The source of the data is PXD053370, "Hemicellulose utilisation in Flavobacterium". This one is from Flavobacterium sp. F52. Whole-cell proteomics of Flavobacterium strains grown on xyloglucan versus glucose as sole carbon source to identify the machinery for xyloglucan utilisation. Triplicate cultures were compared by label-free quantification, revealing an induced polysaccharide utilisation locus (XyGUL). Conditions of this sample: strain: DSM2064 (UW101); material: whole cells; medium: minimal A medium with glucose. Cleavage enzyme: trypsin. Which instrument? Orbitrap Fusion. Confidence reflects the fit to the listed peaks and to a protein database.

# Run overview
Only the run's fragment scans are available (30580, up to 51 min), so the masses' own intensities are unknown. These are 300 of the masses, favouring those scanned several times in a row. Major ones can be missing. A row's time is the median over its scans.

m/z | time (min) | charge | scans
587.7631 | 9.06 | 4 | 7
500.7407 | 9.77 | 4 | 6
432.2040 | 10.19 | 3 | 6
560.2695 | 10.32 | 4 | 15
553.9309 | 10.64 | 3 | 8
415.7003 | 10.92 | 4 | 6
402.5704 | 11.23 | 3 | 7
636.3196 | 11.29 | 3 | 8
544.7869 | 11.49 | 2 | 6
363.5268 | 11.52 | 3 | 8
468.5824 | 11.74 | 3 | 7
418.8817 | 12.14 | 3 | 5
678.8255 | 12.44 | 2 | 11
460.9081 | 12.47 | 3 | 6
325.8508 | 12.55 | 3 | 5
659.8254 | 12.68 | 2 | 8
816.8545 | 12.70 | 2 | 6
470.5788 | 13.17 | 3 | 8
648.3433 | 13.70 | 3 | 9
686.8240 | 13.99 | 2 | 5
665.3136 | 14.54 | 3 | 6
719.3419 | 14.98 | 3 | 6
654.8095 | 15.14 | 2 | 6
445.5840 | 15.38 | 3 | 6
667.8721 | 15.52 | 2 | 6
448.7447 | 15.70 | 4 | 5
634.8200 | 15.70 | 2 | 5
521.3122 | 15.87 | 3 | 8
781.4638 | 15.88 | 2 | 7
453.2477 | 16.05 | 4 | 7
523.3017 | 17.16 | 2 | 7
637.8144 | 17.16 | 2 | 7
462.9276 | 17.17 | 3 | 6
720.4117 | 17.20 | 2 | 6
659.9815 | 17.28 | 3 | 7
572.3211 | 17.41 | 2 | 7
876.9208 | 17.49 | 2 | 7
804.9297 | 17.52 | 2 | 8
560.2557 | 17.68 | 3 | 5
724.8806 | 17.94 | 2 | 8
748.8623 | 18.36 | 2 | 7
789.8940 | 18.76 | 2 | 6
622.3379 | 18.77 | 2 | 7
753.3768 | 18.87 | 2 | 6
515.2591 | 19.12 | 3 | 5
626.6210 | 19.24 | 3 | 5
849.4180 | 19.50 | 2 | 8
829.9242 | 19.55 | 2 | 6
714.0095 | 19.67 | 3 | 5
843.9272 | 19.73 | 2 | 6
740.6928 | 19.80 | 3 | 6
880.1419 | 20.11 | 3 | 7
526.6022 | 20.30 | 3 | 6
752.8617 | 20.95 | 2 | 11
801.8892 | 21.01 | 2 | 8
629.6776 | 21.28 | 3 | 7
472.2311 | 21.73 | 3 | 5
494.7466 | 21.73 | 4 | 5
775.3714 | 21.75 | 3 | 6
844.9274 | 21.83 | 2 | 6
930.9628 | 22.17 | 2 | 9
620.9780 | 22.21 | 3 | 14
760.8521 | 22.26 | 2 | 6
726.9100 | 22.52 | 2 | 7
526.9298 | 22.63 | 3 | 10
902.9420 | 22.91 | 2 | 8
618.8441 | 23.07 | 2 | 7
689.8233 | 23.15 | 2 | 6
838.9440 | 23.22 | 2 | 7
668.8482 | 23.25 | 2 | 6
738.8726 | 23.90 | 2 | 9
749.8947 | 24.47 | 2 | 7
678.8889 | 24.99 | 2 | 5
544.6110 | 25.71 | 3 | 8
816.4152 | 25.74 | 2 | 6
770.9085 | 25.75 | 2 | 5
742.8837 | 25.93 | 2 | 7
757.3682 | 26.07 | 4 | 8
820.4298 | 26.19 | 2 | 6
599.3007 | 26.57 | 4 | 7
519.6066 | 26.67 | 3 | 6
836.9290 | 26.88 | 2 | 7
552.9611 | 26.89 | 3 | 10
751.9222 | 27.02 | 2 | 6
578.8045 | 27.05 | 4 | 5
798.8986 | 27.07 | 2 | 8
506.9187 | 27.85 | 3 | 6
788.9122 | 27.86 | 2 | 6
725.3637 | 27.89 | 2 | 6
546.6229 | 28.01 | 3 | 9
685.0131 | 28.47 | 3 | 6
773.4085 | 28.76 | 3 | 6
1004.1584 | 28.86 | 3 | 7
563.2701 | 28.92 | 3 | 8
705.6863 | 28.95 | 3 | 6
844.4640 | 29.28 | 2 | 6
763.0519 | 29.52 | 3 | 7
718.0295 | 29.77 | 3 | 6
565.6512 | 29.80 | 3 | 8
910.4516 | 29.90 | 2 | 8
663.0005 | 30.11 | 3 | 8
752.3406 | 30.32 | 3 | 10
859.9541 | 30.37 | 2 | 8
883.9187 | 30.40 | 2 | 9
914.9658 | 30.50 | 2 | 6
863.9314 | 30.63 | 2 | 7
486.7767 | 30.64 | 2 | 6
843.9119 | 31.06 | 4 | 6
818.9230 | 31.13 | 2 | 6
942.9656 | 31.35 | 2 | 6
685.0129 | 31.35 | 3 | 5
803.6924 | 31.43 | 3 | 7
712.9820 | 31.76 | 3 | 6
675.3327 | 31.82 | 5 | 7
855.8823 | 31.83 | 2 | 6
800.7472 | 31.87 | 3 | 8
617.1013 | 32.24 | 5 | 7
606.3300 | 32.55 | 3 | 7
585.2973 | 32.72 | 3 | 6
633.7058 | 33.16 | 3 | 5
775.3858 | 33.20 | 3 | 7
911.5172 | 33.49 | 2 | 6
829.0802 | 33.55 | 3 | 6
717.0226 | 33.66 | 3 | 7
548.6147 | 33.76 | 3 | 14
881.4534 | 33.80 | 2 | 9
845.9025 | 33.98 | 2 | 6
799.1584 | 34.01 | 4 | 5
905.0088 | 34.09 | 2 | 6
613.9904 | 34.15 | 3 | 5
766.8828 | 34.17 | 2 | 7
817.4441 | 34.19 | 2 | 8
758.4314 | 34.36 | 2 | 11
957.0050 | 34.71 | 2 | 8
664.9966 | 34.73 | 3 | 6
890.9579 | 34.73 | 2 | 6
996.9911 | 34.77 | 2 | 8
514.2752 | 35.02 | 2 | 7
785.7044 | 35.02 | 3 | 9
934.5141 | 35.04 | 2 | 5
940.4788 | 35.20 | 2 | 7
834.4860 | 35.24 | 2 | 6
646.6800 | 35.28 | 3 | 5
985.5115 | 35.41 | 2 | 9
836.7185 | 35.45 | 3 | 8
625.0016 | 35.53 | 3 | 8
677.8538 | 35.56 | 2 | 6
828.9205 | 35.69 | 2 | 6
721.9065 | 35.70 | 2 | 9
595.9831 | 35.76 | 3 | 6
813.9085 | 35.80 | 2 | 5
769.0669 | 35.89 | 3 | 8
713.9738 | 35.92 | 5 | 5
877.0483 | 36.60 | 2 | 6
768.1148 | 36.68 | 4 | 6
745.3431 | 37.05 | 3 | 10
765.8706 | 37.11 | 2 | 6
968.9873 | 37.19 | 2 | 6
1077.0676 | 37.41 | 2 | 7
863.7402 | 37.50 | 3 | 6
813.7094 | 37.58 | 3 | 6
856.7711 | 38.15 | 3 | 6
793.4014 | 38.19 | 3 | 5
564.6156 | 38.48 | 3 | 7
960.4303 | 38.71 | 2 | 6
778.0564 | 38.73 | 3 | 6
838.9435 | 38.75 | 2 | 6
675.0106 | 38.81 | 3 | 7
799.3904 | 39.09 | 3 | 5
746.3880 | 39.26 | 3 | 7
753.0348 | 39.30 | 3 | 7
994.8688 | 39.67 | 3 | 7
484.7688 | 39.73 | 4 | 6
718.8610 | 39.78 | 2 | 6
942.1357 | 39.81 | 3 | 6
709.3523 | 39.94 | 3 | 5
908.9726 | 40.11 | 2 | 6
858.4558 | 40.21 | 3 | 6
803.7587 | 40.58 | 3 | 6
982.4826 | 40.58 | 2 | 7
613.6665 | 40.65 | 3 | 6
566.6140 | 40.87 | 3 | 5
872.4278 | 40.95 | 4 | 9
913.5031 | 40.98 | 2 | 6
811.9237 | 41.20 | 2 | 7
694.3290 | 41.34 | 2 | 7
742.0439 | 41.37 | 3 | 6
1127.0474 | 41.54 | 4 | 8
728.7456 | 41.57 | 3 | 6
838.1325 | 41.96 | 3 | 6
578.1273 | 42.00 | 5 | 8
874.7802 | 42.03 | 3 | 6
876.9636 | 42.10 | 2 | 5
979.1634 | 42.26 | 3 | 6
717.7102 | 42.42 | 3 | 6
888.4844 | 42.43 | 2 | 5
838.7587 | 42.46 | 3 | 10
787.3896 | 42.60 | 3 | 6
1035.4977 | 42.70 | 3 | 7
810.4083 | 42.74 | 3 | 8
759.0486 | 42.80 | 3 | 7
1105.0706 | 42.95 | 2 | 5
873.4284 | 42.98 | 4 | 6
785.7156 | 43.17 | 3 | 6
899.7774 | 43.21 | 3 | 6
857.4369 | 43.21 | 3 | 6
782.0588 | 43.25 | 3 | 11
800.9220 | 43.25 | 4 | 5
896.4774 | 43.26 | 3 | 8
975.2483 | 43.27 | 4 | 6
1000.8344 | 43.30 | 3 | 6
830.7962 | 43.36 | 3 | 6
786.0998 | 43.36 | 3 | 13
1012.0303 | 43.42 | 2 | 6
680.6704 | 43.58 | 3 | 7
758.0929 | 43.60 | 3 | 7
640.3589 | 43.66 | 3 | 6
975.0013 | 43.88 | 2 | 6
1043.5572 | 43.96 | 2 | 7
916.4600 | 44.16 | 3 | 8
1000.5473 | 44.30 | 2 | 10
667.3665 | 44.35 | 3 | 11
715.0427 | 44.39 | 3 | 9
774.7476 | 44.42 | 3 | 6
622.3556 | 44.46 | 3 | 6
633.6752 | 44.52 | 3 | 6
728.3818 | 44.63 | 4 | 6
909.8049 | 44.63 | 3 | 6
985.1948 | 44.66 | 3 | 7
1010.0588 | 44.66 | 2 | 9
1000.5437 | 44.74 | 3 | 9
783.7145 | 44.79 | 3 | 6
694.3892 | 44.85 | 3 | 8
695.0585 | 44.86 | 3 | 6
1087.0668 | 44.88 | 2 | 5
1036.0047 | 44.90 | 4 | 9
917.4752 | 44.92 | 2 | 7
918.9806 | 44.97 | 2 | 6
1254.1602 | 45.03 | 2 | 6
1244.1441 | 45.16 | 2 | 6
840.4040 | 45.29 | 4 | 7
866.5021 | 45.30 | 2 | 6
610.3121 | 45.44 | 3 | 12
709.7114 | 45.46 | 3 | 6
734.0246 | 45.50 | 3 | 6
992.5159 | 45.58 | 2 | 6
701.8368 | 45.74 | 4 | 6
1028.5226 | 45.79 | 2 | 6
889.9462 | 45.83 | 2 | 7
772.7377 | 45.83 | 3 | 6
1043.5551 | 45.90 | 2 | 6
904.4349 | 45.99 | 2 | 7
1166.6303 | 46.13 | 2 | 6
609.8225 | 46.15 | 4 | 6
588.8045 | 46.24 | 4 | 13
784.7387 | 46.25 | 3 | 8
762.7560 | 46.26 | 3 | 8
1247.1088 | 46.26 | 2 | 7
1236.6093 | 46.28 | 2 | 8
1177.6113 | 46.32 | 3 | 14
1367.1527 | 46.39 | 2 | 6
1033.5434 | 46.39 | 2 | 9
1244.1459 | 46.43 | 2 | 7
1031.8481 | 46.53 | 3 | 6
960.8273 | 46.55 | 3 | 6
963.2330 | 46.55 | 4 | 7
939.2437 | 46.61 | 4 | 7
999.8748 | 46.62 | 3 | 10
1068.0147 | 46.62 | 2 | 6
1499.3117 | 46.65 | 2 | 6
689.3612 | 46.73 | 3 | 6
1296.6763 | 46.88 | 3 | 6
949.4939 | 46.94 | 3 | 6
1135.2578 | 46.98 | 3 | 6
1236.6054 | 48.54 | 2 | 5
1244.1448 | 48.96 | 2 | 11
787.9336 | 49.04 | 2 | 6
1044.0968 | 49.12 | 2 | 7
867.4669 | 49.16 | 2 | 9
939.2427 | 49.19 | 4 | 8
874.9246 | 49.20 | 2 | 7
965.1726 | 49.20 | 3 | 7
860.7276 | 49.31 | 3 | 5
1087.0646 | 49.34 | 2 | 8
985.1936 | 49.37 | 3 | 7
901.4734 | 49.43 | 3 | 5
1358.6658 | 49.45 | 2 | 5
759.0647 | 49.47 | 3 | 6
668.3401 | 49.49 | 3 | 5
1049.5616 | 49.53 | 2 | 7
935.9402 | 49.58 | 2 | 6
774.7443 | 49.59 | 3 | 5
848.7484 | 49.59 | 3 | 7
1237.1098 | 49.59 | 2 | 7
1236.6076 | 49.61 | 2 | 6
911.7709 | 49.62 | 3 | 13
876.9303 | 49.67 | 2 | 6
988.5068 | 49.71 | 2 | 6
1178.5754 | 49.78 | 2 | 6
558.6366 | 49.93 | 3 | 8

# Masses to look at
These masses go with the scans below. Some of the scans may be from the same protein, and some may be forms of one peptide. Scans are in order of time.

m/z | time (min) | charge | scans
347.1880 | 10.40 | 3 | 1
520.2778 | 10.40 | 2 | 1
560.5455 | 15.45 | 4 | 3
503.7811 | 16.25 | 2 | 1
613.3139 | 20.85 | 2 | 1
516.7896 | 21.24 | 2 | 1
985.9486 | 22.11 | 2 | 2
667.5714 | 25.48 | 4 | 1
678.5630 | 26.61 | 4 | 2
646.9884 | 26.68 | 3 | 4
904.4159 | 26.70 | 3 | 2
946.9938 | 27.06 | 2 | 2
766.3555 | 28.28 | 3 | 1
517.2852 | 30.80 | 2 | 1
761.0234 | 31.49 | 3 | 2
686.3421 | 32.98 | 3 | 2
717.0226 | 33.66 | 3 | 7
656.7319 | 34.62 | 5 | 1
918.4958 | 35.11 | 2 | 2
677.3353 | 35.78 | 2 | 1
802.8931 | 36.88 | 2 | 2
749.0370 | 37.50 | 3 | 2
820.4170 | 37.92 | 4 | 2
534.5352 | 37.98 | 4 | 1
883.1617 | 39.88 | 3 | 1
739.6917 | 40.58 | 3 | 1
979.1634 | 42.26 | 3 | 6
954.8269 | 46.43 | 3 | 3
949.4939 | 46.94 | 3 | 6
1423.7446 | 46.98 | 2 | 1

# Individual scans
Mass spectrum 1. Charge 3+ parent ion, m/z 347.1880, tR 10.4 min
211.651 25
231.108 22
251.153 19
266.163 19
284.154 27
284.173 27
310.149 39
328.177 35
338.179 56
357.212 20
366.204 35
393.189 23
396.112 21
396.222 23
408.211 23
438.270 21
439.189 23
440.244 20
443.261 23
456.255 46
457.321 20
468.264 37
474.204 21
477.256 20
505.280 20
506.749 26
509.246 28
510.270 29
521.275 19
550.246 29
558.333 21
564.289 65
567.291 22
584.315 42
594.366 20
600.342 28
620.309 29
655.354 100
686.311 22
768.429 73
Proposed sequence: AAEIAQTAHK (prob. 90%)
Peak identities: 284.173 -> y2; 456.255 -> y4; 655.354 -> y6; 328.177 -> y6++; 768.429 -> y7; 584.315 -> b6; 266.163 -> y2-H2O; 338.179 -> y3-NH3; 567.291 -> y5-NH3; 284.154 -> y5-NH3++; 440.244 -> y8-H2O++; 310.149 -> TAH internal

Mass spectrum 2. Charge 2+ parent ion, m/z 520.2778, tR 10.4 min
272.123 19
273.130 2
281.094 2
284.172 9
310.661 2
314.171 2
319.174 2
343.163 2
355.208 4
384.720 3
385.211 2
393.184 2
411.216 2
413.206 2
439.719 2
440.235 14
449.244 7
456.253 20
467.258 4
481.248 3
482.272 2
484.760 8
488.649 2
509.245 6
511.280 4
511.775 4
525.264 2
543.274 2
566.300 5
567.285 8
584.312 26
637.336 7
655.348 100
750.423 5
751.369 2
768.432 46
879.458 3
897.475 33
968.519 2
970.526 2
The same neutral mass as scan 1, at another charge and at about the same time. The peaks in common include scan 1's b6, y2, y6 and y7.
Proposed sequence: AAEIAQTAHK (prob. 99%)
Peak identities: 284.172 -> y2; 355.208 -> y3; 655.348 -> y6; 768.432 -> y7; 384.720 -> y7++; 897.475 -> y8; 449.244 -> y8++; 968.519 -> y9; 484.760 -> y9++; 272.123 -> b3; 385.211 -> b4; 456.253 -> b5; 584.312 -> b6; 637.336 -> y6-H2O; 319.174 -> y6-H2O++; 750.423 -> y7-H2O; 879.458 -> y8-H2O; 440.235 -> y8-H2O++; 566.300 -> b6-H2O; 567.285 -> b6-NH3; 511.280 -> precursor-H2O++; 511.775 -> precursor-NH3++; 314.171 -> AEI internal

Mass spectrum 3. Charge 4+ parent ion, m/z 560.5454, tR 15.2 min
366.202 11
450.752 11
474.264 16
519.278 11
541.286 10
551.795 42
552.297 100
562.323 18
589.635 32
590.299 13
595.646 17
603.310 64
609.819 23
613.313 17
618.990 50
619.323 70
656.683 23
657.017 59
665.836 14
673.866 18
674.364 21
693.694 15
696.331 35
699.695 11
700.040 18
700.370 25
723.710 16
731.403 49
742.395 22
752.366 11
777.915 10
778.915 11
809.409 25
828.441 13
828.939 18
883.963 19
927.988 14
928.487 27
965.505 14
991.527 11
Proposed sequence: AAEIAQTAHKN[Deamidated]GTTLKEEAVR (prob. 95%)
Peak identities: 474.264 -> y4; 603.310 -> y5; 731.403 -> y6; 366.202 -> y6++; 552.297 -> y10++; 609.819 -> y11++; 673.866 -> y12++; 742.395 -> y13++; 777.915 -> y14++; 828.441 -> y15++; 927.988 -> y17++; 618.990 -> y17+++; 656.683 -> y18+++; 699.695 -> y19+++; 883.963 -> y16-NH3++; 619.323 -> y17+++ iso1; 674.364 -> y12++ iso1; 828.939 -> y15++ iso1; 928.487 -> y17++ iso1

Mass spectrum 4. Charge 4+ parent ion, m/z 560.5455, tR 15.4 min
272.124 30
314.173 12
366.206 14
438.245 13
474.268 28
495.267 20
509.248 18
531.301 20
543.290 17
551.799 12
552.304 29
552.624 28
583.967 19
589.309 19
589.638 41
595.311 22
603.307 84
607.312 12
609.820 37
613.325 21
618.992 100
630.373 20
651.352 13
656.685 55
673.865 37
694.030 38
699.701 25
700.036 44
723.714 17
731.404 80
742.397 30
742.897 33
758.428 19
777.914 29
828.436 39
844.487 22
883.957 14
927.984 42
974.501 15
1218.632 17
Same precursor as scan 3 and at about the same time. Recurring here: scan 3's y12++, y13++, y14++, y15++, y17++, y17+++, y18+++ and y19+++.
Proposed sequence: AAEIAQTAHKN[Deamidated]GTTLKEEAVR (prob. 98%)
Peak identities: 474.268 -> y4; 603.307 -> y5; 731.404 -> y6; 366.206 -> y6++; 844.487 -> y7; 552.304 -> y10++; 1218.632 -> y11; 609.820 -> y11++; 673.865 -> y12++; 742.397 -> y13++; 495.267 -> y13+++; 777.914 -> y14++; 828.436 -> y15++; 552.624 -> y15+++; 595.311 -> y16+++; 927.984 -> y17++; 618.992 -> y17+++; 656.685 -> y18+++; 699.701 -> y19+++; 272.124 -> b3; 589.309 -> b17+++; 883.957 -> y16-NH3++; 974.501 -> b19-H2O++; 314.173 -> AEI internal; 438.245 -> TAHK internal; 700.036 -> y19+++ iso1; 742.897 -> y13++ iso1

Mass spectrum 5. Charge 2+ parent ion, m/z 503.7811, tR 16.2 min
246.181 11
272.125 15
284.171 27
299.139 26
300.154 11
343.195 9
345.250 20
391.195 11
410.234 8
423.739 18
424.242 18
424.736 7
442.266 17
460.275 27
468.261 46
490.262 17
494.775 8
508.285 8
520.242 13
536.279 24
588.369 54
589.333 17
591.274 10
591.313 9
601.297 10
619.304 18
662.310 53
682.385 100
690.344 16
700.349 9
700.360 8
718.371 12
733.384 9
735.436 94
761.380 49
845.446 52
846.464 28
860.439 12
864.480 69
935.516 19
Proposed sequence: AAEFKDVVK (prob. 99%)
Peak identities: 246.181 -> y2; 345.250 -> y3; 460.275 -> y4; 588.369 -> y5; 735.436 -> y6; 864.480 -> y7; 935.516 -> y8; 468.261 -> y8++; 272.125 -> b3; 662.310 -> b6; 761.380 -> b7; 860.439 -> b8; 442.266 -> y4-H2O; 846.464 -> y7-H2O; 423.739 -> y7-H2O++; 733.384 -> a7; 494.775 -> precursor-H2O++; 343.195 -> KDV internal; 391.195 -> FKD internal; 490.262 -> FKDV internal; 520.242 -> EFKD internal; 424.242 -> y7-H2O++ iso1

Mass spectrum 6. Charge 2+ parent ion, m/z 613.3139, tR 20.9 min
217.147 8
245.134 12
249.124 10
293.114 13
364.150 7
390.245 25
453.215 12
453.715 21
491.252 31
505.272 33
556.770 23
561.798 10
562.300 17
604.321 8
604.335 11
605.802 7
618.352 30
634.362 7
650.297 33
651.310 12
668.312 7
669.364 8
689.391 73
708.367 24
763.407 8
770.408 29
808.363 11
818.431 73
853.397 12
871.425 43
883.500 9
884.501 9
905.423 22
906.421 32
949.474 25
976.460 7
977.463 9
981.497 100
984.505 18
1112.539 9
Proposed sequence: LMYEALDSRK (prob. 99%)
Peak identities: 390.245 -> y3; 505.272 -> y4; 618.352 -> y5; 689.391 -> y6; 818.431 -> y7; 981.497 -> y8; 491.252 -> y8++; 1112.539 -> y9; 556.770 -> y9++; 245.134 -> b2; 293.114 -> YE internal; 364.150 -> YEA internal

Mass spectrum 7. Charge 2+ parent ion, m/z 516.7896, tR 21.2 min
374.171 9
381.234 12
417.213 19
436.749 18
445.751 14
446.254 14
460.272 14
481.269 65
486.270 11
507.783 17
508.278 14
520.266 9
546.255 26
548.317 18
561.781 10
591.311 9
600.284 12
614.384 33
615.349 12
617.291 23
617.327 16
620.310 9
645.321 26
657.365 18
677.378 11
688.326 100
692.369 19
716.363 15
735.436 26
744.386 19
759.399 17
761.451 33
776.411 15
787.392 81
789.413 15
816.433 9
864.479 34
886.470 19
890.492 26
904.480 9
Proposed sequence: unidentified

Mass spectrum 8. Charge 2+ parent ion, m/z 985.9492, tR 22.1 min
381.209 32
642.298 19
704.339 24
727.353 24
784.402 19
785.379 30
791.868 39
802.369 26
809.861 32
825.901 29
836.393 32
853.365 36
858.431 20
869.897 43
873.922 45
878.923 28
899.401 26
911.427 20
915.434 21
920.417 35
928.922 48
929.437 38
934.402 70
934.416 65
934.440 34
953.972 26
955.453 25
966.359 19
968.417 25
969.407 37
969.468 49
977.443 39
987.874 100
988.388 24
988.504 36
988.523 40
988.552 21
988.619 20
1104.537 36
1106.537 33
Proposed sequence: SQSSNDTFPTGM[Oxidation]HIAAYK (prob. 60%) / something else (prob. 40%)
Peak identities: 381.209 -> y3; 1104.537 -> y10; 869.897 -> y16-NH3++; 977.443 -> precursor-NH3++

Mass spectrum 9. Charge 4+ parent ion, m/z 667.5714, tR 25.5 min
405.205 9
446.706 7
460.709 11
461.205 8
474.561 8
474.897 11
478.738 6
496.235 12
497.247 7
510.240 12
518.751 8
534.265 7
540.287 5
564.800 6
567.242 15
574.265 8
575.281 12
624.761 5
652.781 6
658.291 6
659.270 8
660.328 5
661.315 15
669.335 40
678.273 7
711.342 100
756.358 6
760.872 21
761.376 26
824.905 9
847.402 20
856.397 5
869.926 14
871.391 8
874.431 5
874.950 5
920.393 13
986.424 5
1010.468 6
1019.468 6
Proposed sequence: IEKDTM[Oxidation]GEVQVPADKYWGAQTER (prob. 90%)
Peak identities: 405.205 -> y3; 661.315 -> y6; 847.402 -> y7; 1010.468 -> y8; 711.342 -> y12++; 474.561 -> y12+++; 760.872 -> y13++; 824.905 -> y14++; 874.431 -> y15++; 920.393 -> b8; 460.709 -> b8++; 1019.468 -> b9; 510.240 -> b9++; 574.265 -> b10++; 856.397 -> b8-CH4SO; 756.358 -> b14-H2O++; 575.281 -> PADKY internal; 474.897 -> y12+++ iso1; 761.376 -> y13++ iso1

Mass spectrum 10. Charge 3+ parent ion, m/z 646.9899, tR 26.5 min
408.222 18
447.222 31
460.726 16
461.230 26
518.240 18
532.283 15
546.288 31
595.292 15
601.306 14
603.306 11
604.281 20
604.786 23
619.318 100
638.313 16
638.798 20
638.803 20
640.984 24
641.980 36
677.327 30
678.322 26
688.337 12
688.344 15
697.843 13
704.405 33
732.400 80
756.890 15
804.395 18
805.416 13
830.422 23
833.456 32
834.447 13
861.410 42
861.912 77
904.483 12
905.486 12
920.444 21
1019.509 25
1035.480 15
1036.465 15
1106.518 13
Proposed sequence: RVEFSITANDKMVNDAK at M+1 (prob. 90%)
Peak identities: 447.222 -> y4; 546.288 -> y5; 677.327 -> y6; 805.416 -> y7; 920.444 -> y8; 460.726 -> y8++; 532.283 -> b4; 619.318 -> b5; 732.400 -> b6; 833.456 -> b7; 904.483 -> b8; 601.306 -> b5-H2O; 408.222 -> b7-H2O++; 688.337 -> b12-NH3++; 704.405 -> a6; 640.984 -> precursor-NH3+++; 461.230 -> y8++ iso1; 905.486 -> b8 iso1

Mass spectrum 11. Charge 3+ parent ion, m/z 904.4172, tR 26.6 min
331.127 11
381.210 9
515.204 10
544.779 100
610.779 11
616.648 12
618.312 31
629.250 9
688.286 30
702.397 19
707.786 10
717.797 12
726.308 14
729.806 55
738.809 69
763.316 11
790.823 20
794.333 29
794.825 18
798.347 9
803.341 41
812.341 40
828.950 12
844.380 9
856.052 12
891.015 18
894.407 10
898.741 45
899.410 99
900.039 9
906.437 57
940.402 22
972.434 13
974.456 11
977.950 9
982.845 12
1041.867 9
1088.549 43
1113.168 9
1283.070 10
Proposed sequence: ANDDVNKSQSSNDTFPTGMHIAAYK (prob. 90%)
Peak identities: 381.210 -> y3; 702.397 -> y6; 1088.549 -> y10; 544.779 -> y10++; 618.312 -> y11++; 977.950 -> y18++; 515.204 -> b5; 629.250 -> b6; 844.380 -> b8; 972.434 -> b9; 688.286 -> b13++; 738.809 -> b14++; 812.341 -> b15++; 1283.070 -> b24++; 729.806 -> b14-H2O++; 803.341 -> b15-H2O++; 898.741 -> precursor-NH3+++

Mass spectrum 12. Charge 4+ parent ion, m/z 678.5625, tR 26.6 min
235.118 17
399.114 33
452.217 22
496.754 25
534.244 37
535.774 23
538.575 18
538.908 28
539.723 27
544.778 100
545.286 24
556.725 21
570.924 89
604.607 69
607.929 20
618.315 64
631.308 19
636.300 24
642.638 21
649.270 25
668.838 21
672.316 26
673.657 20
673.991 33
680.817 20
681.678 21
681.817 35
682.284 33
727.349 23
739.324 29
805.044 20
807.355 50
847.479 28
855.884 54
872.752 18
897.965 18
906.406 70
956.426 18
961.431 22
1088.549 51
Same neutral mass as scan 11, in a different charge state and at about the same time. Shared peaks include that scan's y10, y10++ and y11++.
Proposed sequence: ANDDVNKSQSSNDTFPTGMHIAAYK (prob. 60%) / something else (prob. 40%)
Peak identities: 1088.549 -> y10; 544.778 -> y10++; 618.315 -> y11++; 668.838 -> y12++; 535.774 -> y10-H2O++; 399.114 -> b4-NH3; 739.324 -> b7-H2O

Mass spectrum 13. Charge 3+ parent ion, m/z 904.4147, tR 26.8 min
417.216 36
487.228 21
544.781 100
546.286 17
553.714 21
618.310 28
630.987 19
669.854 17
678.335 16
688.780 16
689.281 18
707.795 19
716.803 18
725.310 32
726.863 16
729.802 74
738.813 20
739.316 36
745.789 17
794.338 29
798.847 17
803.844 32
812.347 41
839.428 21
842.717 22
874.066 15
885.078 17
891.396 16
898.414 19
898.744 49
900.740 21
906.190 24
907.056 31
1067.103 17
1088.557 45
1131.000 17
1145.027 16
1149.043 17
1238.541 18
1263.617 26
Same precursor as scan 11 and at about the same time. Shared peaks include scan 11's b14++, b15++, y10, y10++ and y11++.
Proposed sequence: ANDDVNKSQSSNDTFPTGMHIAAYK (prob. 60%) / something else (prob. 40%)
Peak identities: 417.216 -> y7++; 1088.557 -> y10; 544.781 -> y10++; 618.310 -> y11++; 842.717 -> y23+++; 738.813 -> b14++; 812.347 -> b15++; 729.802 -> b14-H2O++; 898.414 -> precursor-H2O+++; 898.744 -> precursor-NH3+++; 739.316 -> b14++ iso1

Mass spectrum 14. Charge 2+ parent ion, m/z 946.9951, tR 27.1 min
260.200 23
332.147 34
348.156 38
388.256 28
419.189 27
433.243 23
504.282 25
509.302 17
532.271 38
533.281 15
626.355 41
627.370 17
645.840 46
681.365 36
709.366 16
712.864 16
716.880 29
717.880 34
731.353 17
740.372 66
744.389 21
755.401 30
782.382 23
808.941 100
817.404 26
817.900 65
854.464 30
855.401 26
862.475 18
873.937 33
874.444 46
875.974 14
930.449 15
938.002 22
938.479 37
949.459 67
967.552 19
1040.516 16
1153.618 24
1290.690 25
Proposed sequence: FEALAAHDAIVETHGALK (prob. 99%)
Peak identities: 260.200 -> y2; 388.256 -> y4; 626.355 -> y6; 755.401 -> y7; 854.464 -> y8; 967.552 -> y9; 1153.618 -> y11; 1290.690 -> y12; 645.840 -> y12++; 681.365 -> y13++; 716.880 -> y14++; 808.941 -> y16++; 348.156 -> b3; 532.271 -> b5; 740.372 -> b7; 855.401 -> b8; 817.404 -> b16++; 873.937 -> b17++; 504.282 -> a5; 938.002 -> precursor-H2O++; 938.479 -> precursor-NH3++; 874.444 -> b17++ iso1

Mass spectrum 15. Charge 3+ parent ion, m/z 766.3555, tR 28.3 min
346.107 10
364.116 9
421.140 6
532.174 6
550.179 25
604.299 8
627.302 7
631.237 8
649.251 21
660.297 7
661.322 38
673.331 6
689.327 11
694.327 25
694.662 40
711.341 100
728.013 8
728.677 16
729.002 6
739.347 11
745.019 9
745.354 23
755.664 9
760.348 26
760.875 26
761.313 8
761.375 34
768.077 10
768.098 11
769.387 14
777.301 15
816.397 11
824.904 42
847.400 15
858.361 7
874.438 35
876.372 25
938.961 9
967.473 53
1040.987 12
Relative to scan 9, this peptide measures about 370.21 Da lighter. Shared peaks include that scan's y6, y7, y12++, y13++, y14++ and y15++. Shifted by that mass: that scan's b8 to 550.179 (b5 here), b9 to 649.251 (b6 here).
Proposed sequence: DTM[Oxidation]GEVQVPADKYWGAQTER (prob. 99%)
Peak identities: 604.299 -> y5; 661.322 -> y6; 847.400 -> y7; 627.302 -> y10++; 711.341 -> y12++; 760.875 -> y13++; 824.904 -> y14++; 874.438 -> y15++; 938.961 -> y16++; 967.473 -> y17++; 1040.987 -> y18++; 694.327 -> y18+++; 728.013 -> y19+++; 364.116 -> b3; 421.140 -> b4; 550.179 -> b5; 649.251 -> b6; 777.301 -> b7; 876.372 -> b8; 816.397 -> y14-NH3++; 346.107 -> b3-H2O; 532.174 -> b5-H2O; 631.237 -> b6-H2O; 858.361 -> b8-H2O; 745.019 -> precursor-CH4SO+++; 760.348 -> precursor-H2O+++; 694.662 -> y18+++ iso1; 745.354 -> precursor-CH4SO+++ iso1; 761.375 -> y13++ iso1

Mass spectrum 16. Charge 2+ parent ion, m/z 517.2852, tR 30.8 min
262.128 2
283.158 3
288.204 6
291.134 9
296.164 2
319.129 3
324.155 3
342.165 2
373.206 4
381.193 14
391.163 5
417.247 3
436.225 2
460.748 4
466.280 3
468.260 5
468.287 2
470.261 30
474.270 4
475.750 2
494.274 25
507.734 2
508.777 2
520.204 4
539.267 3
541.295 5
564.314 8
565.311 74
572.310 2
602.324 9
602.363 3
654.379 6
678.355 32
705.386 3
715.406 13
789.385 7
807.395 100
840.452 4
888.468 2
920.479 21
Proposed sequence: LIENFEIR (prob. 99%)
Peak identities: 288.204 -> y2; 417.247 -> y3; 564.314 -> y4; 678.355 -> y5; 807.395 -> y6; 920.479 -> y7; 460.748 -> y7++; 470.261 -> b4; 789.385 -> y6-H2O; 508.777 -> precursor-NH3++; 391.163 -> ENF internal; 520.204 -> ENFE internal

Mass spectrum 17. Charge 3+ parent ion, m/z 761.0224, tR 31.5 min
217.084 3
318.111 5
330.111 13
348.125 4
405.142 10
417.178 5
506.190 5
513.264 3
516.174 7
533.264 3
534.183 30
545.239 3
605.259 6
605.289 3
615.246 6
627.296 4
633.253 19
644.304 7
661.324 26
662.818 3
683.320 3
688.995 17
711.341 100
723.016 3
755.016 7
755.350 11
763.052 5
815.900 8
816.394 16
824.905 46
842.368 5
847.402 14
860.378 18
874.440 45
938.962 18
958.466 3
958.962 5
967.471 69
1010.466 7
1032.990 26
Compared with scan 15, this peptide measures about 16.00 Da lighter. Shared peaks include that scan's y6, y7, y10++, y12++, y14++, y15++, y16++ and y17++. Moved by the same mass: that scan's b3 to 348.125, b4 to 405.142, b5 to 534.183, b6 to 633.253, b8 to 860.378.
Proposed sequence: DTMGEVQVPADKYWGAQTER (prob. 99%)
Peak identities: 533.264 -> y4; 661.324 -> y6; 847.402 -> y7; 1010.466 -> y8; 627.296 -> y10++; 662.818 -> y11++; 711.341 -> y12++; 824.905 -> y14++; 874.440 -> y15++; 938.962 -> y16++; 967.471 -> y17++; 1032.990 -> y18++; 688.995 -> y18+++; 217.084 -> b2; 348.125 -> b3; 405.142 -> b4; 534.183 -> b5; 633.253 -> b6; 860.378 -> b8; 644.304 -> y6-NH3; 815.900 -> y14-H2O++; 816.394 -> y14-NH3++; 958.466 -> y17-H2O++; 958.962 -> y17-NH3++; 330.111 -> b3-H2O; 516.174 -> b5-H2O; 615.246 -> b6-H2O; 842.368 -> b8-H2O; 506.190 -> a5; 605.259 -> a6; 755.016 -> precursor-H2O+++; 755.350 -> precursor-NH3+++; 318.111 -> MGE internal; 417.178 -> MGEV internal

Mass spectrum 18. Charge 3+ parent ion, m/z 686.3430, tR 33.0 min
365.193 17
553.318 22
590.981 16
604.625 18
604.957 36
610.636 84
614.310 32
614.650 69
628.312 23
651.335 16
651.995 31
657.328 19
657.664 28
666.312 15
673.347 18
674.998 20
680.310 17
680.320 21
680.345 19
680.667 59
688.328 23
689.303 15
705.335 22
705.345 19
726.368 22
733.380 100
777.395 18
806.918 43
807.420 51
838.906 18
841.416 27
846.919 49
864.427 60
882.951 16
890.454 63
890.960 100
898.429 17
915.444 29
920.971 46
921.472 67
Proposed sequence: SELDFPLKADMEQHIQR (prob. 90%)
Peak identities: 553.318 -> y4; 628.312 -> y10++; 733.380 -> y12++; 806.918 -> y13++; 864.427 -> y14++; 920.971 -> y15++; 657.328 -> y16+++; 680.310 -> b12-NH3++; 680.345 -> precursor-H2O+++; 680.667 -> precursor-NH3+++; 657.664 -> y16+++ iso1; 807.420 -> y13++ iso1; 921.472 -> y15++ iso1

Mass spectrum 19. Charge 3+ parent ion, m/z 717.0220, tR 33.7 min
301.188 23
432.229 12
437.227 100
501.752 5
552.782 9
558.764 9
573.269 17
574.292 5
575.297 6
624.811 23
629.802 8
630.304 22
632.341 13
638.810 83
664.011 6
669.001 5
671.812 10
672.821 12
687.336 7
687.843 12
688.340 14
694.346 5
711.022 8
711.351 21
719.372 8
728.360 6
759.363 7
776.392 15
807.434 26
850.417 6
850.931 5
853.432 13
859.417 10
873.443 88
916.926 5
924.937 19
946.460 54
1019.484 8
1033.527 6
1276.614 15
Proposed sequence: SGIGEIHIPENEPGSSIMPGK (prob. 99%)
Peak identities: 301.188 -> y3; 432.229 -> y4; 632.341 -> y6; 719.372 -> y7; 776.392 -> y8; 873.443 -> y9; 437.227 -> y9++; 501.752 -> y10++; 558.764 -> y11++; 671.812 -> y13++; 728.360 -> y14++; 853.432 -> y16++; 946.460 -> y18++; 669.001 -> y19+++; 694.346 -> b7; 807.434 -> b8; 1033.527 -> b10; 574.292 -> b11++; 1276.614 -> b12; 638.810 -> b12++; 687.336 -> b13++; 759.363 -> b15++; 859.417 -> b17++; 924.937 -> b18++; 629.802 -> b12-H2O++; 630.304 -> b12-NH3++; 850.417 -> b17-H2O++; 711.022 -> precursor-H2O+++; 711.351 -> precursor-NH3+++; 573.269 -> PGSSIM internal

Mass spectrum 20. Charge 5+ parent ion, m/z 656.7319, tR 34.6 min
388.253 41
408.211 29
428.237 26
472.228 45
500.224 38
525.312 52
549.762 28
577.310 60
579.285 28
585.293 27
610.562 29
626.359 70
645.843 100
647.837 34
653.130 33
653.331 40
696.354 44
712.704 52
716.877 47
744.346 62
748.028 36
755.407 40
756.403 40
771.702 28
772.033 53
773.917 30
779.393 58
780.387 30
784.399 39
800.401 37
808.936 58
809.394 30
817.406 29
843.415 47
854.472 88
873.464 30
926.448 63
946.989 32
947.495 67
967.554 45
Against scan 14, the neutral mass is about 1386.65 Da heavier. Recurring here: scan 14's y4, y6, y7, y8, y9, y12++, y14++ and y16++.
Proposed sequence: FTNHPFVTAEN[Deamidated]KFEALAAHDAIVETHGALK (prob. 80%) / FTNHPFVTAENKFEALAAHDAIVETHGALK at M+1 (prob. 10%)
Deamidation and a 13C precursor both add about 1 Da.
Peak identities, assuming the first: 388.253 -> y4; 525.312 -> y5; 626.359 -> y6; 755.407 -> y7; 854.472 -> y8; 967.554 -> y9; 577.310 -> y11++; 645.843 -> y12++; 716.877 -> y14++; 808.936 -> y16++; 873.464 -> y17++; 946.989 -> y18++; 712.704 -> y20+++; 779.393 -> y22+++; 500.224 -> b4; 744.346 -> b6; 843.415 -> b7; 748.028 -> b20+++; 771.702 -> b21+++; 809.394 -> b22+++; 926.448 -> b8-H2O; 472.228 -> a4; 653.130 -> precursor-H2O^5; 653.331 -> precursor-NH3^5; 772.033 -> b21+++ iso1; 947.495 -> y18++ iso1

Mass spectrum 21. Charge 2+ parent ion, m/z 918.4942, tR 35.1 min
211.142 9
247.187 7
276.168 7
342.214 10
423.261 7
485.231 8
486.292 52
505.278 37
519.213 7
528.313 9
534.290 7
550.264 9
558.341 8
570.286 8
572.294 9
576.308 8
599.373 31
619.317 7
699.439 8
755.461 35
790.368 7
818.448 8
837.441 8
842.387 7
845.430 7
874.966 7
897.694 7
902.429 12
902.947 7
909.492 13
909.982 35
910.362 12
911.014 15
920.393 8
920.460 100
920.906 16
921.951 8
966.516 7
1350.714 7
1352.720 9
Proposed sequence: KAAAYANYDLGVLPIEK (prob. 90%)
Peak identities: 486.292 -> y4; 599.373 -> y5; 755.461 -> y7; 342.214 -> b4; 505.278 -> b5; 576.308 -> b6; 619.317 -> b12++; 1350.714 -> b13; 845.430 -> b16++; 909.492 -> precursor-H2O++; 909.982 -> precursor-NH3++; 211.142 -> LP internal

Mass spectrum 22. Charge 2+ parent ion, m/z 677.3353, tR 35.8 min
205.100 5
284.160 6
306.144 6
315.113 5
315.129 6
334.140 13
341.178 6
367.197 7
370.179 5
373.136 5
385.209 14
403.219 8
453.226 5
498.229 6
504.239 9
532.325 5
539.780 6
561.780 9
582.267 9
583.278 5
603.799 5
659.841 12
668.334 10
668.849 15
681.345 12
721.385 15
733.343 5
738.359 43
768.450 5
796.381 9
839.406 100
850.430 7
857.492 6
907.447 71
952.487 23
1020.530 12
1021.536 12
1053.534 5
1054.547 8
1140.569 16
Proposed sequence: GFEIGEGEQFIK (prob. 90%)
Peak identities: 721.385 -> y6; 850.430 -> y7; 907.447 -> y8; 1020.530 -> y9; 205.100 -> b2; 334.140 -> b3; 504.239 -> b5; 306.144 -> a3; 668.334 -> precursor-H2O++; 315.129 -> GEQ internal; 373.136 -> GEGE internal; 1021.536 -> y9 iso1
Likely interfering peptide: LTSTITGVEMFR (2+, m/z 677.85): 403.219 -> b4; 453.226 -> y3; 582.267 -> y4; 738.359 -> y6; 839.406 -> y7; 952.487 -> y8; 1053.534 -> y9; 1140.569 -> y10

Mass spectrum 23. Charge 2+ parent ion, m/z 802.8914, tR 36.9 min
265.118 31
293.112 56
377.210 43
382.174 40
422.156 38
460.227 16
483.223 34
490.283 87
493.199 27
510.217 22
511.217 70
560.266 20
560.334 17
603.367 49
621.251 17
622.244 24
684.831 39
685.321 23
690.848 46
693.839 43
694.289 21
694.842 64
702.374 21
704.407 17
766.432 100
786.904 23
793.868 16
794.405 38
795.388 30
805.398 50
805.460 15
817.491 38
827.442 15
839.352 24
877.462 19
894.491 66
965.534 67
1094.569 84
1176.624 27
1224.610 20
Proposed sequence: FAYEEAQYIIETK (prob. 99%)
Peak identities: 490.283 -> y4; 603.367 -> y5; 766.432 -> y6; 894.491 -> y7; 965.534 -> y8; 1094.569 -> y9; 693.839 -> y11++; 382.174 -> b3; 511.217 -> b4; 839.352 -> b7; 877.462 -> y7-NH3; 684.831 -> y11-H2O++; 685.321 -> y11-NH3++; 493.199 -> b4-H2O; 622.244 -> b5-H2O; 483.223 -> a4; 265.118 -> YE-CO internal; 293.112 -> YE internal; 422.156 -> YEE internal

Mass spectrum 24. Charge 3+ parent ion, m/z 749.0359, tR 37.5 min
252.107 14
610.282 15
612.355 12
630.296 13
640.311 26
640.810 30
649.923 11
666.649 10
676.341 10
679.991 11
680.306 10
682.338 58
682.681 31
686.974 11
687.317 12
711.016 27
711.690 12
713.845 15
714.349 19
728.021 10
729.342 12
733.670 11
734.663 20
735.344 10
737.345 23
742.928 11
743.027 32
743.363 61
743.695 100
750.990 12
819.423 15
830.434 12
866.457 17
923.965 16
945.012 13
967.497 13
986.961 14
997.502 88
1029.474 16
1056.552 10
Proposed sequence: NHFDNDRPAIVFSELSEVR (prob. 90%)
Peak identities: 819.423 -> y7; 866.457 -> y15++; 923.965 -> y16++; 997.502 -> y17++; 252.107 -> b2; 640.311 -> b11++; 713.845 -> b12++; 743.027 -> precursor-H2O+++; 743.363 -> precursor-NH3+++; 640.810 -> b11++ iso1; 714.349 -> b12++ iso1; 743.695 -> precursor-NH3+++ iso1

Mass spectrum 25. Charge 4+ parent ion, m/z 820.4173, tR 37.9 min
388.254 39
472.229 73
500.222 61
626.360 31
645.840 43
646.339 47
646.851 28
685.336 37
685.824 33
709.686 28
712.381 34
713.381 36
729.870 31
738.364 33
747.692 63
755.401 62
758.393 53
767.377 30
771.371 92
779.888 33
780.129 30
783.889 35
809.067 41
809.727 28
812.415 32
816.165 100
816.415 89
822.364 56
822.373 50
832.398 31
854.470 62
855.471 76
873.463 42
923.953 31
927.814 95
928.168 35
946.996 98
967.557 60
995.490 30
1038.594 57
Against scan 14, this peptide measures about 1385.66 Da heavier. Recurring here: that scan's y4, y6, y7, y8, y9 and y12++.
Proposed sequence: FTNHPFVTAENKFEALAAHDAIVETHGALK (prob. 90%)
Peak identities: 388.254 -> y4; 626.360 -> y6; 755.401 -> y7; 854.470 -> y8; 967.557 -> y9; 1038.594 -> y10; 645.840 -> y12++; 873.463 -> y17++; 946.996 -> y18++; 712.381 -> y20+++; 758.393 -> y28++++; 500.222 -> b4; 767.377 -> b13++; 923.953 -> b16++; 747.692 -> b20+++; 771.371 -> b21+++; 809.067 -> b22+++; 685.336 -> b12-NH3++; 472.229 -> a4; 816.165 -> precursor-NH3++++; 646.339 -> y12++ iso1; 816.415 -> precursor-NH3++++ iso1

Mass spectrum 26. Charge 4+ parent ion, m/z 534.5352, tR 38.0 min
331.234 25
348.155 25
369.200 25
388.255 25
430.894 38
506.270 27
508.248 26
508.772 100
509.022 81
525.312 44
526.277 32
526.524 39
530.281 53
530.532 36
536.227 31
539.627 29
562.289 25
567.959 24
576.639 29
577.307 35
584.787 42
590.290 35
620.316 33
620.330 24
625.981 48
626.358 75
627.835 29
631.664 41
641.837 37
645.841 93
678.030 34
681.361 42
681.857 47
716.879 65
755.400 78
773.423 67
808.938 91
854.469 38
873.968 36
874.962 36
Relative to scan 14, this peptide measures about 242.14 Da heavier. Recurring here: scan 14's y4, y6, y7, y8, y12++, y13++, y14++ and y16++. Moved by the same mass: scan 14's b3 to 590.290 (b5 here).
Proposed sequence: NKFEALAAHDAIVETHGALK (prob. 99%)
Peak identities: 331.234 -> y3; 388.255 -> y4; 525.312 -> y5; 626.358 -> y6; 755.400 -> y7; 854.469 -> y8; 577.307 -> y11++; 645.841 -> y12++; 430.894 -> y12+++; 681.361 -> y13++; 716.879 -> y14++; 773.423 -> y15++; 808.938 -> y16++; 539.627 -> y16+++; 631.664 -> y18+++; 590.290 -> b5; 584.787 -> b11++; 625.981 -> b18+++; 369.200 -> y7-H2O++; 681.857 -> b13-H2O++; 530.281 -> precursor-NH3++++; 348.155 -> FEA internal; 530.532 -> precursor-NH3++++ iso1

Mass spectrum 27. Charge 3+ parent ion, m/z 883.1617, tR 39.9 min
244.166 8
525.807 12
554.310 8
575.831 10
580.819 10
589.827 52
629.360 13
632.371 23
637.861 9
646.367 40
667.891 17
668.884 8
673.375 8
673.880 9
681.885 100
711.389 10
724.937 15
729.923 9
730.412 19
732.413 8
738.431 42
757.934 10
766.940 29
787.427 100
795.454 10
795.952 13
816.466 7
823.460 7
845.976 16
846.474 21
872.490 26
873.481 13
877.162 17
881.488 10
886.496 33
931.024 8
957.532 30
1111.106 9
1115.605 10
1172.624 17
Proposed sequence: ALKNTLAHLSEIALGGTAVGTGLNTPK (prob. 99%)
Peak identities: 244.166 -> y2; 629.360 -> y6; 730.412 -> y7; 787.427 -> y8; 886.496 -> y9; 957.532 -> y10; 1115.605 -> y12; 1172.624 -> y13; 1111.106 -> y23++; 589.827 -> b11++; 646.367 -> b12++; 681.885 -> b13++; 738.431 -> b14++; 766.940 -> b15++; 795.454 -> b16++; 845.976 -> b17++; 881.488 -> b18++; 931.024 -> b19++; 580.819 -> b11-H2O++; 637.861 -> b12-NH3++; 673.375 -> b13-NH3++; 729.923 -> b14-NH3++; 757.934 -> b15-H2O++; 872.490 -> b18-H2O++; 877.162 -> precursor-H2O+++; 673.880 -> b13-NH3++ iso1; 795.952 -> b16++ iso1; 846.474 -> b17++ iso1

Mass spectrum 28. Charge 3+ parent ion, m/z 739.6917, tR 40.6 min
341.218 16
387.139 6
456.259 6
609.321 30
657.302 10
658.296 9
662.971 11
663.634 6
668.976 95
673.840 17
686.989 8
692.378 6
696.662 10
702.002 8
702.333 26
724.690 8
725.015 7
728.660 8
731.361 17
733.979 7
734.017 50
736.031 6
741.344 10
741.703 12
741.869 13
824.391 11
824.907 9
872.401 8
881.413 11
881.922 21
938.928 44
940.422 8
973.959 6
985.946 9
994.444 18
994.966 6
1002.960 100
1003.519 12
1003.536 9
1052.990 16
Proposed sequence: LVQDNWDEPVREDWIFR (prob. 99%)
Peak identities: 609.321 -> y9++; 673.840 -> y10++; 731.361 -> y11++; 824.391 -> y12++; 881.413 -> y13++; 938.928 -> y14++; 1002.960 -> y15++; 668.976 -> y15+++; 341.218 -> b3; 741.344 -> b12++; 1003.519 -> y7-H2O; 872.401 -> y13-H2O++; 994.444 -> y15-NH3++; 734.017 -> precursor-NH3+++; 881.922 -> y13++ iso1

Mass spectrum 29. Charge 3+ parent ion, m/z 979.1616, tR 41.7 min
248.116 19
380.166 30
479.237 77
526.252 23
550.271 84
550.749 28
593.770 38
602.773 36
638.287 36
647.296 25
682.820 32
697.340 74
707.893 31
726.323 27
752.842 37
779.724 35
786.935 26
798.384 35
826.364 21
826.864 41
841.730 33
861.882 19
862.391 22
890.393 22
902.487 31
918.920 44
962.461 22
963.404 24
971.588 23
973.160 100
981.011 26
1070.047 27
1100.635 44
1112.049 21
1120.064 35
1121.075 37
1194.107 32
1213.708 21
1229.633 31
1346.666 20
Proposed sequence: HGANVAFTYSSSAASAEALEKELNALGVK (prob. 90%)
Peak identities: 971.588 -> y9; 1100.635 -> y10; 1213.708 -> y11; 1120.064 -> y22++; 380.166 -> b4; 479.237 -> b5; 550.271 -> b6; 697.340 -> b7; 798.384 -> b8; 647.296 -> b13++; 682.820 -> b14++; 726.323 -> b15++; 826.364 -> b17++; 861.882 -> b18++; 248.116 -> b3-H2O; 602.773 -> b12-H2O++; 638.287 -> b13-H2O++; 752.842 -> b16-H2O++; 973.160 -> precursor-H2O+++; 826.864 -> b17++ iso1; 862.391 -> b18++ iso1

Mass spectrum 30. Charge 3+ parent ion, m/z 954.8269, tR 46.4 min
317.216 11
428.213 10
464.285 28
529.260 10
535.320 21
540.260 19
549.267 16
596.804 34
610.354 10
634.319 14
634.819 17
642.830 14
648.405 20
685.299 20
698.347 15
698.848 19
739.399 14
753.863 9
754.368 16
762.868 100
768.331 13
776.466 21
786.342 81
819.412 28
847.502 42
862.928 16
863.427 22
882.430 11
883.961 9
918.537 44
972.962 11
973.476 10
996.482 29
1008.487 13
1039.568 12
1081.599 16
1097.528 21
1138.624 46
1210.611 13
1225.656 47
Proposed sequence: THLM[Oxidation]DATPLTLGQEISGYAAQLAFGLK (prob. 99%)
Peak identities: 317.216 -> y3; 464.285 -> y4; 535.320 -> y5; 648.405 -> y6; 776.466 -> y7; 847.502 -> y8; 918.537 -> y9; 1081.599 -> y10; 1138.624 -> y11; 1225.656 -> y12; 685.299 -> b6; 786.342 -> b7; 996.482 -> b9; 1097.528 -> b10; 549.267 -> b10++; 1210.611 -> b11; 634.319 -> b12++; 698.347 -> b13++; 762.868 -> b14++; 819.412 -> b15++; 862.928 -> b16++; 972.962 -> b18++; 1008.487 -> b19++; 768.331 -> b7-H2O; 540.260 -> b10-H2O++; 596.804 -> b11-H2O++; 753.863 -> b14-H2O++; 882.430 -> b17-H2O++; 428.213 -> LGQE internal; 610.354 -> PLTLGQ internal; 634.819 -> b12++ iso1; 698.848 -> b13++ iso1; 754.368 -> b14-H2O++ iso1; 863.427 -> b16++ iso1

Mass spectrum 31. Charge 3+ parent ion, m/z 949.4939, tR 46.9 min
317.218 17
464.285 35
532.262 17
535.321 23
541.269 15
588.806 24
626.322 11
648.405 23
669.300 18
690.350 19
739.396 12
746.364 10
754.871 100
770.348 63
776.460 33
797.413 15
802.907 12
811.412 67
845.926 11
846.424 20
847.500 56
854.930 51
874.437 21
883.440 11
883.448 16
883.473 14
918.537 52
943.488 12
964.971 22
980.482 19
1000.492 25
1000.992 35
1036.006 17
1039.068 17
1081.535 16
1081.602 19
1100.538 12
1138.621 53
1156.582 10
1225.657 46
Compared with scan 30, the neutral mass is about 16.00 Da lighter. The peaks in common include scan 30's y5, y6, y7, y8, y9, y10, y11 and y12. Shifted by that mass, divided by the ion's charge: that scan's b6 to 669.300, b7 to 770.348, b9 to 980.482, b10 to 1081.535, b10++ to 541.269.
Proposed sequence: THLMDATPLTLGQEISGYAAQLAFGLK (prob. 99%)
Peak identities: 317.218 -> y3; 464.285 -> y4; 535.321 -> y5; 648.405 -> y6; 776.460 -> y7; 847.500 -> y8; 918.537 -> y9; 1081.602 -> y10; 1138.621 -> y11; 1225.657 -> y12; 883.473 -> y17++; 1039.068 -> y20++; 669.300 -> b6; 770.348 -> b7; 980.482 -> b9; 1081.535 -> b10; 541.269 -> b10++; 626.322 -> b12++; 690.350 -> b13++; 754.871 -> b14++; 811.412 -> b15++; 854.930 -> b16++; 883.440 -> b17++; 964.971 -> b18++; 1000.492 -> b19++; 1036.006 -> b20++; 1156.582 -> b22++; 532.262 -> b10-H2O++; 588.806 -> b11-H2O++; 746.364 -> b14-NH3++; 802.907 -> b15-NH3++; 845.926 -> b16-H2O++; 874.437 -> b17-H2O++; 943.488 -> precursor-H2O+++; 846.424 -> b16-H2O++ iso1; 1000.992 -> b19++ iso1

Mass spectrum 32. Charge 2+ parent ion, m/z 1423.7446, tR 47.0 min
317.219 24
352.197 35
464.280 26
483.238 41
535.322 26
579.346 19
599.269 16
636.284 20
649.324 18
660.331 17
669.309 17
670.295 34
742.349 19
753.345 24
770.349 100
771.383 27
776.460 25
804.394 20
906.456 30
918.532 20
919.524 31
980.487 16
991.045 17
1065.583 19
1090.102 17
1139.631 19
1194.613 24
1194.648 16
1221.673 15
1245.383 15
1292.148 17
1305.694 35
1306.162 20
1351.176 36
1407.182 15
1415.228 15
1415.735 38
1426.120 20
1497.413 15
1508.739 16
Same neutral mass as scan 31, in a different charge state and at about the same time. The peaks in common include scan 31's b6, b7, b9, y3, y4, y5, y7 and y9.
Proposed sequence: THLMDATPLTLGQEISGYAAQLAFGLK (prob. 90%)
Peak identities: 317.219 -> y3; 464.280 -> y4; 535.322 -> y5; 776.460 -> y7; 918.532 -> y9; 352.197 -> b3; 483.238 -> b4; 669.309 -> b6; 770.349 -> b7; 980.487 -> b9; 1194.613 -> b11; 1508.739 -> b14; 742.349 -> a7; 1415.228 -> precursor-NH3++; 1415.735 -> precursor-NH3++ iso1

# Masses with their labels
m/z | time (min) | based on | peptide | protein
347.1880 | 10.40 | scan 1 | AAEIAQTAHK | fumC
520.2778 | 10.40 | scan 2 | AAEIAQTAHK | fumC
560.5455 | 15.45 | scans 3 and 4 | AAEIAQTAHKN[Deamidated]GTTLKEEAVR | fumC
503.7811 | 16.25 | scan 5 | AAEFKDVVK | fumC
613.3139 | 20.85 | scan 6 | LMYEALDSRK | Putative lipoprotein (A0A444W411)
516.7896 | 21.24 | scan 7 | unassigned | -
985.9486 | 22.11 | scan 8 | SQSSNDTFPTGM[Oxidation]HIAAYK (uncertain) | fumC, if the peptide is right
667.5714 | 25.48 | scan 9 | IEKDTM[Oxidation]GEVQVPADKYWGAQTER | fumC
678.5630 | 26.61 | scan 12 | ANDDVNKSQSSNDTFPTGMHIAAYK (uncertain) | fumC, if the peptide is right
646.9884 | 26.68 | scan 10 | RVEFSITANDKMVNDAK at M+1 | -
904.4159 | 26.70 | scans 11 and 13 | ANDDVNKSQSSNDTFPTGMHIAAYK | fumC
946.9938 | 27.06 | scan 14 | FEALAAHDAIVETHGALK | fumC
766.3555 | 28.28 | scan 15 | DTM[Oxidation]GEVQVPADKYWGAQTER | fumC
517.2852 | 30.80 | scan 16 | LIENFEIR | -
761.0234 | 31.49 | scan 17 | DTMGEVQVPADKYWGAQTER | fumC
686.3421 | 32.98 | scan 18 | SELDFPLKADMEQHIQR | -
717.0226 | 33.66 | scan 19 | SGIGEIHIPENEPGSSIMPGK | fumC
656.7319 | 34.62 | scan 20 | FTNHPFVTAEN[Deamidated]KFEALAAHDAIVETHGALK (uncertain) | fumC
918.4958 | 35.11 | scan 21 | KAAAYANYDLGVLPIEK | fumC
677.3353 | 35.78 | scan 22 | GFEIGEGEQFIK | fumC
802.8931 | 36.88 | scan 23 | FAYEEAQYIIETK | -
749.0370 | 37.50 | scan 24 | NHFDNDRPAIVFSELSEVR | -
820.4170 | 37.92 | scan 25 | FTNHPFVTAENKFEALAAHDAIVETHGALK | fumC
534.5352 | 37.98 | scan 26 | NKFEALAAHDAIVETHGALK | fumC
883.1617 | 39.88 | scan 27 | ALKNTLAHLSEIALGGTAVGTGLNTPK | a variant or close relative of fumC
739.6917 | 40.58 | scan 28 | LVQDNWDEPVREDWIFR | -
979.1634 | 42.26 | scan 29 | HGANVAFTYSSSAASAEALEKELNALGVK | -
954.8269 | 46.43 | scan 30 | THLM[Oxidation]DATPLTLGQEISGYAAQLAFGLK | fumC
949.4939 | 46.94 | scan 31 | THLMDATPLTLGQEISGYAAQLAFGLK | fumC
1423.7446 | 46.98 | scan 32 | THLMDATPLTLGQEISGYAAQLAFGLK | fumC

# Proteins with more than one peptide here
- Scans 1, 2, 3, 4, 5, 9, 11, 14, 15, 17, 19, 20, 21, 22, 25, 26, 27, 30, 31 and 32: 14 peptides of Fumarate hydratase class II (fumC, A0ABY0LU02, Flavobacterium anhuiense) or of its close relatives. Scans 8, 12 and 13 may belong here too.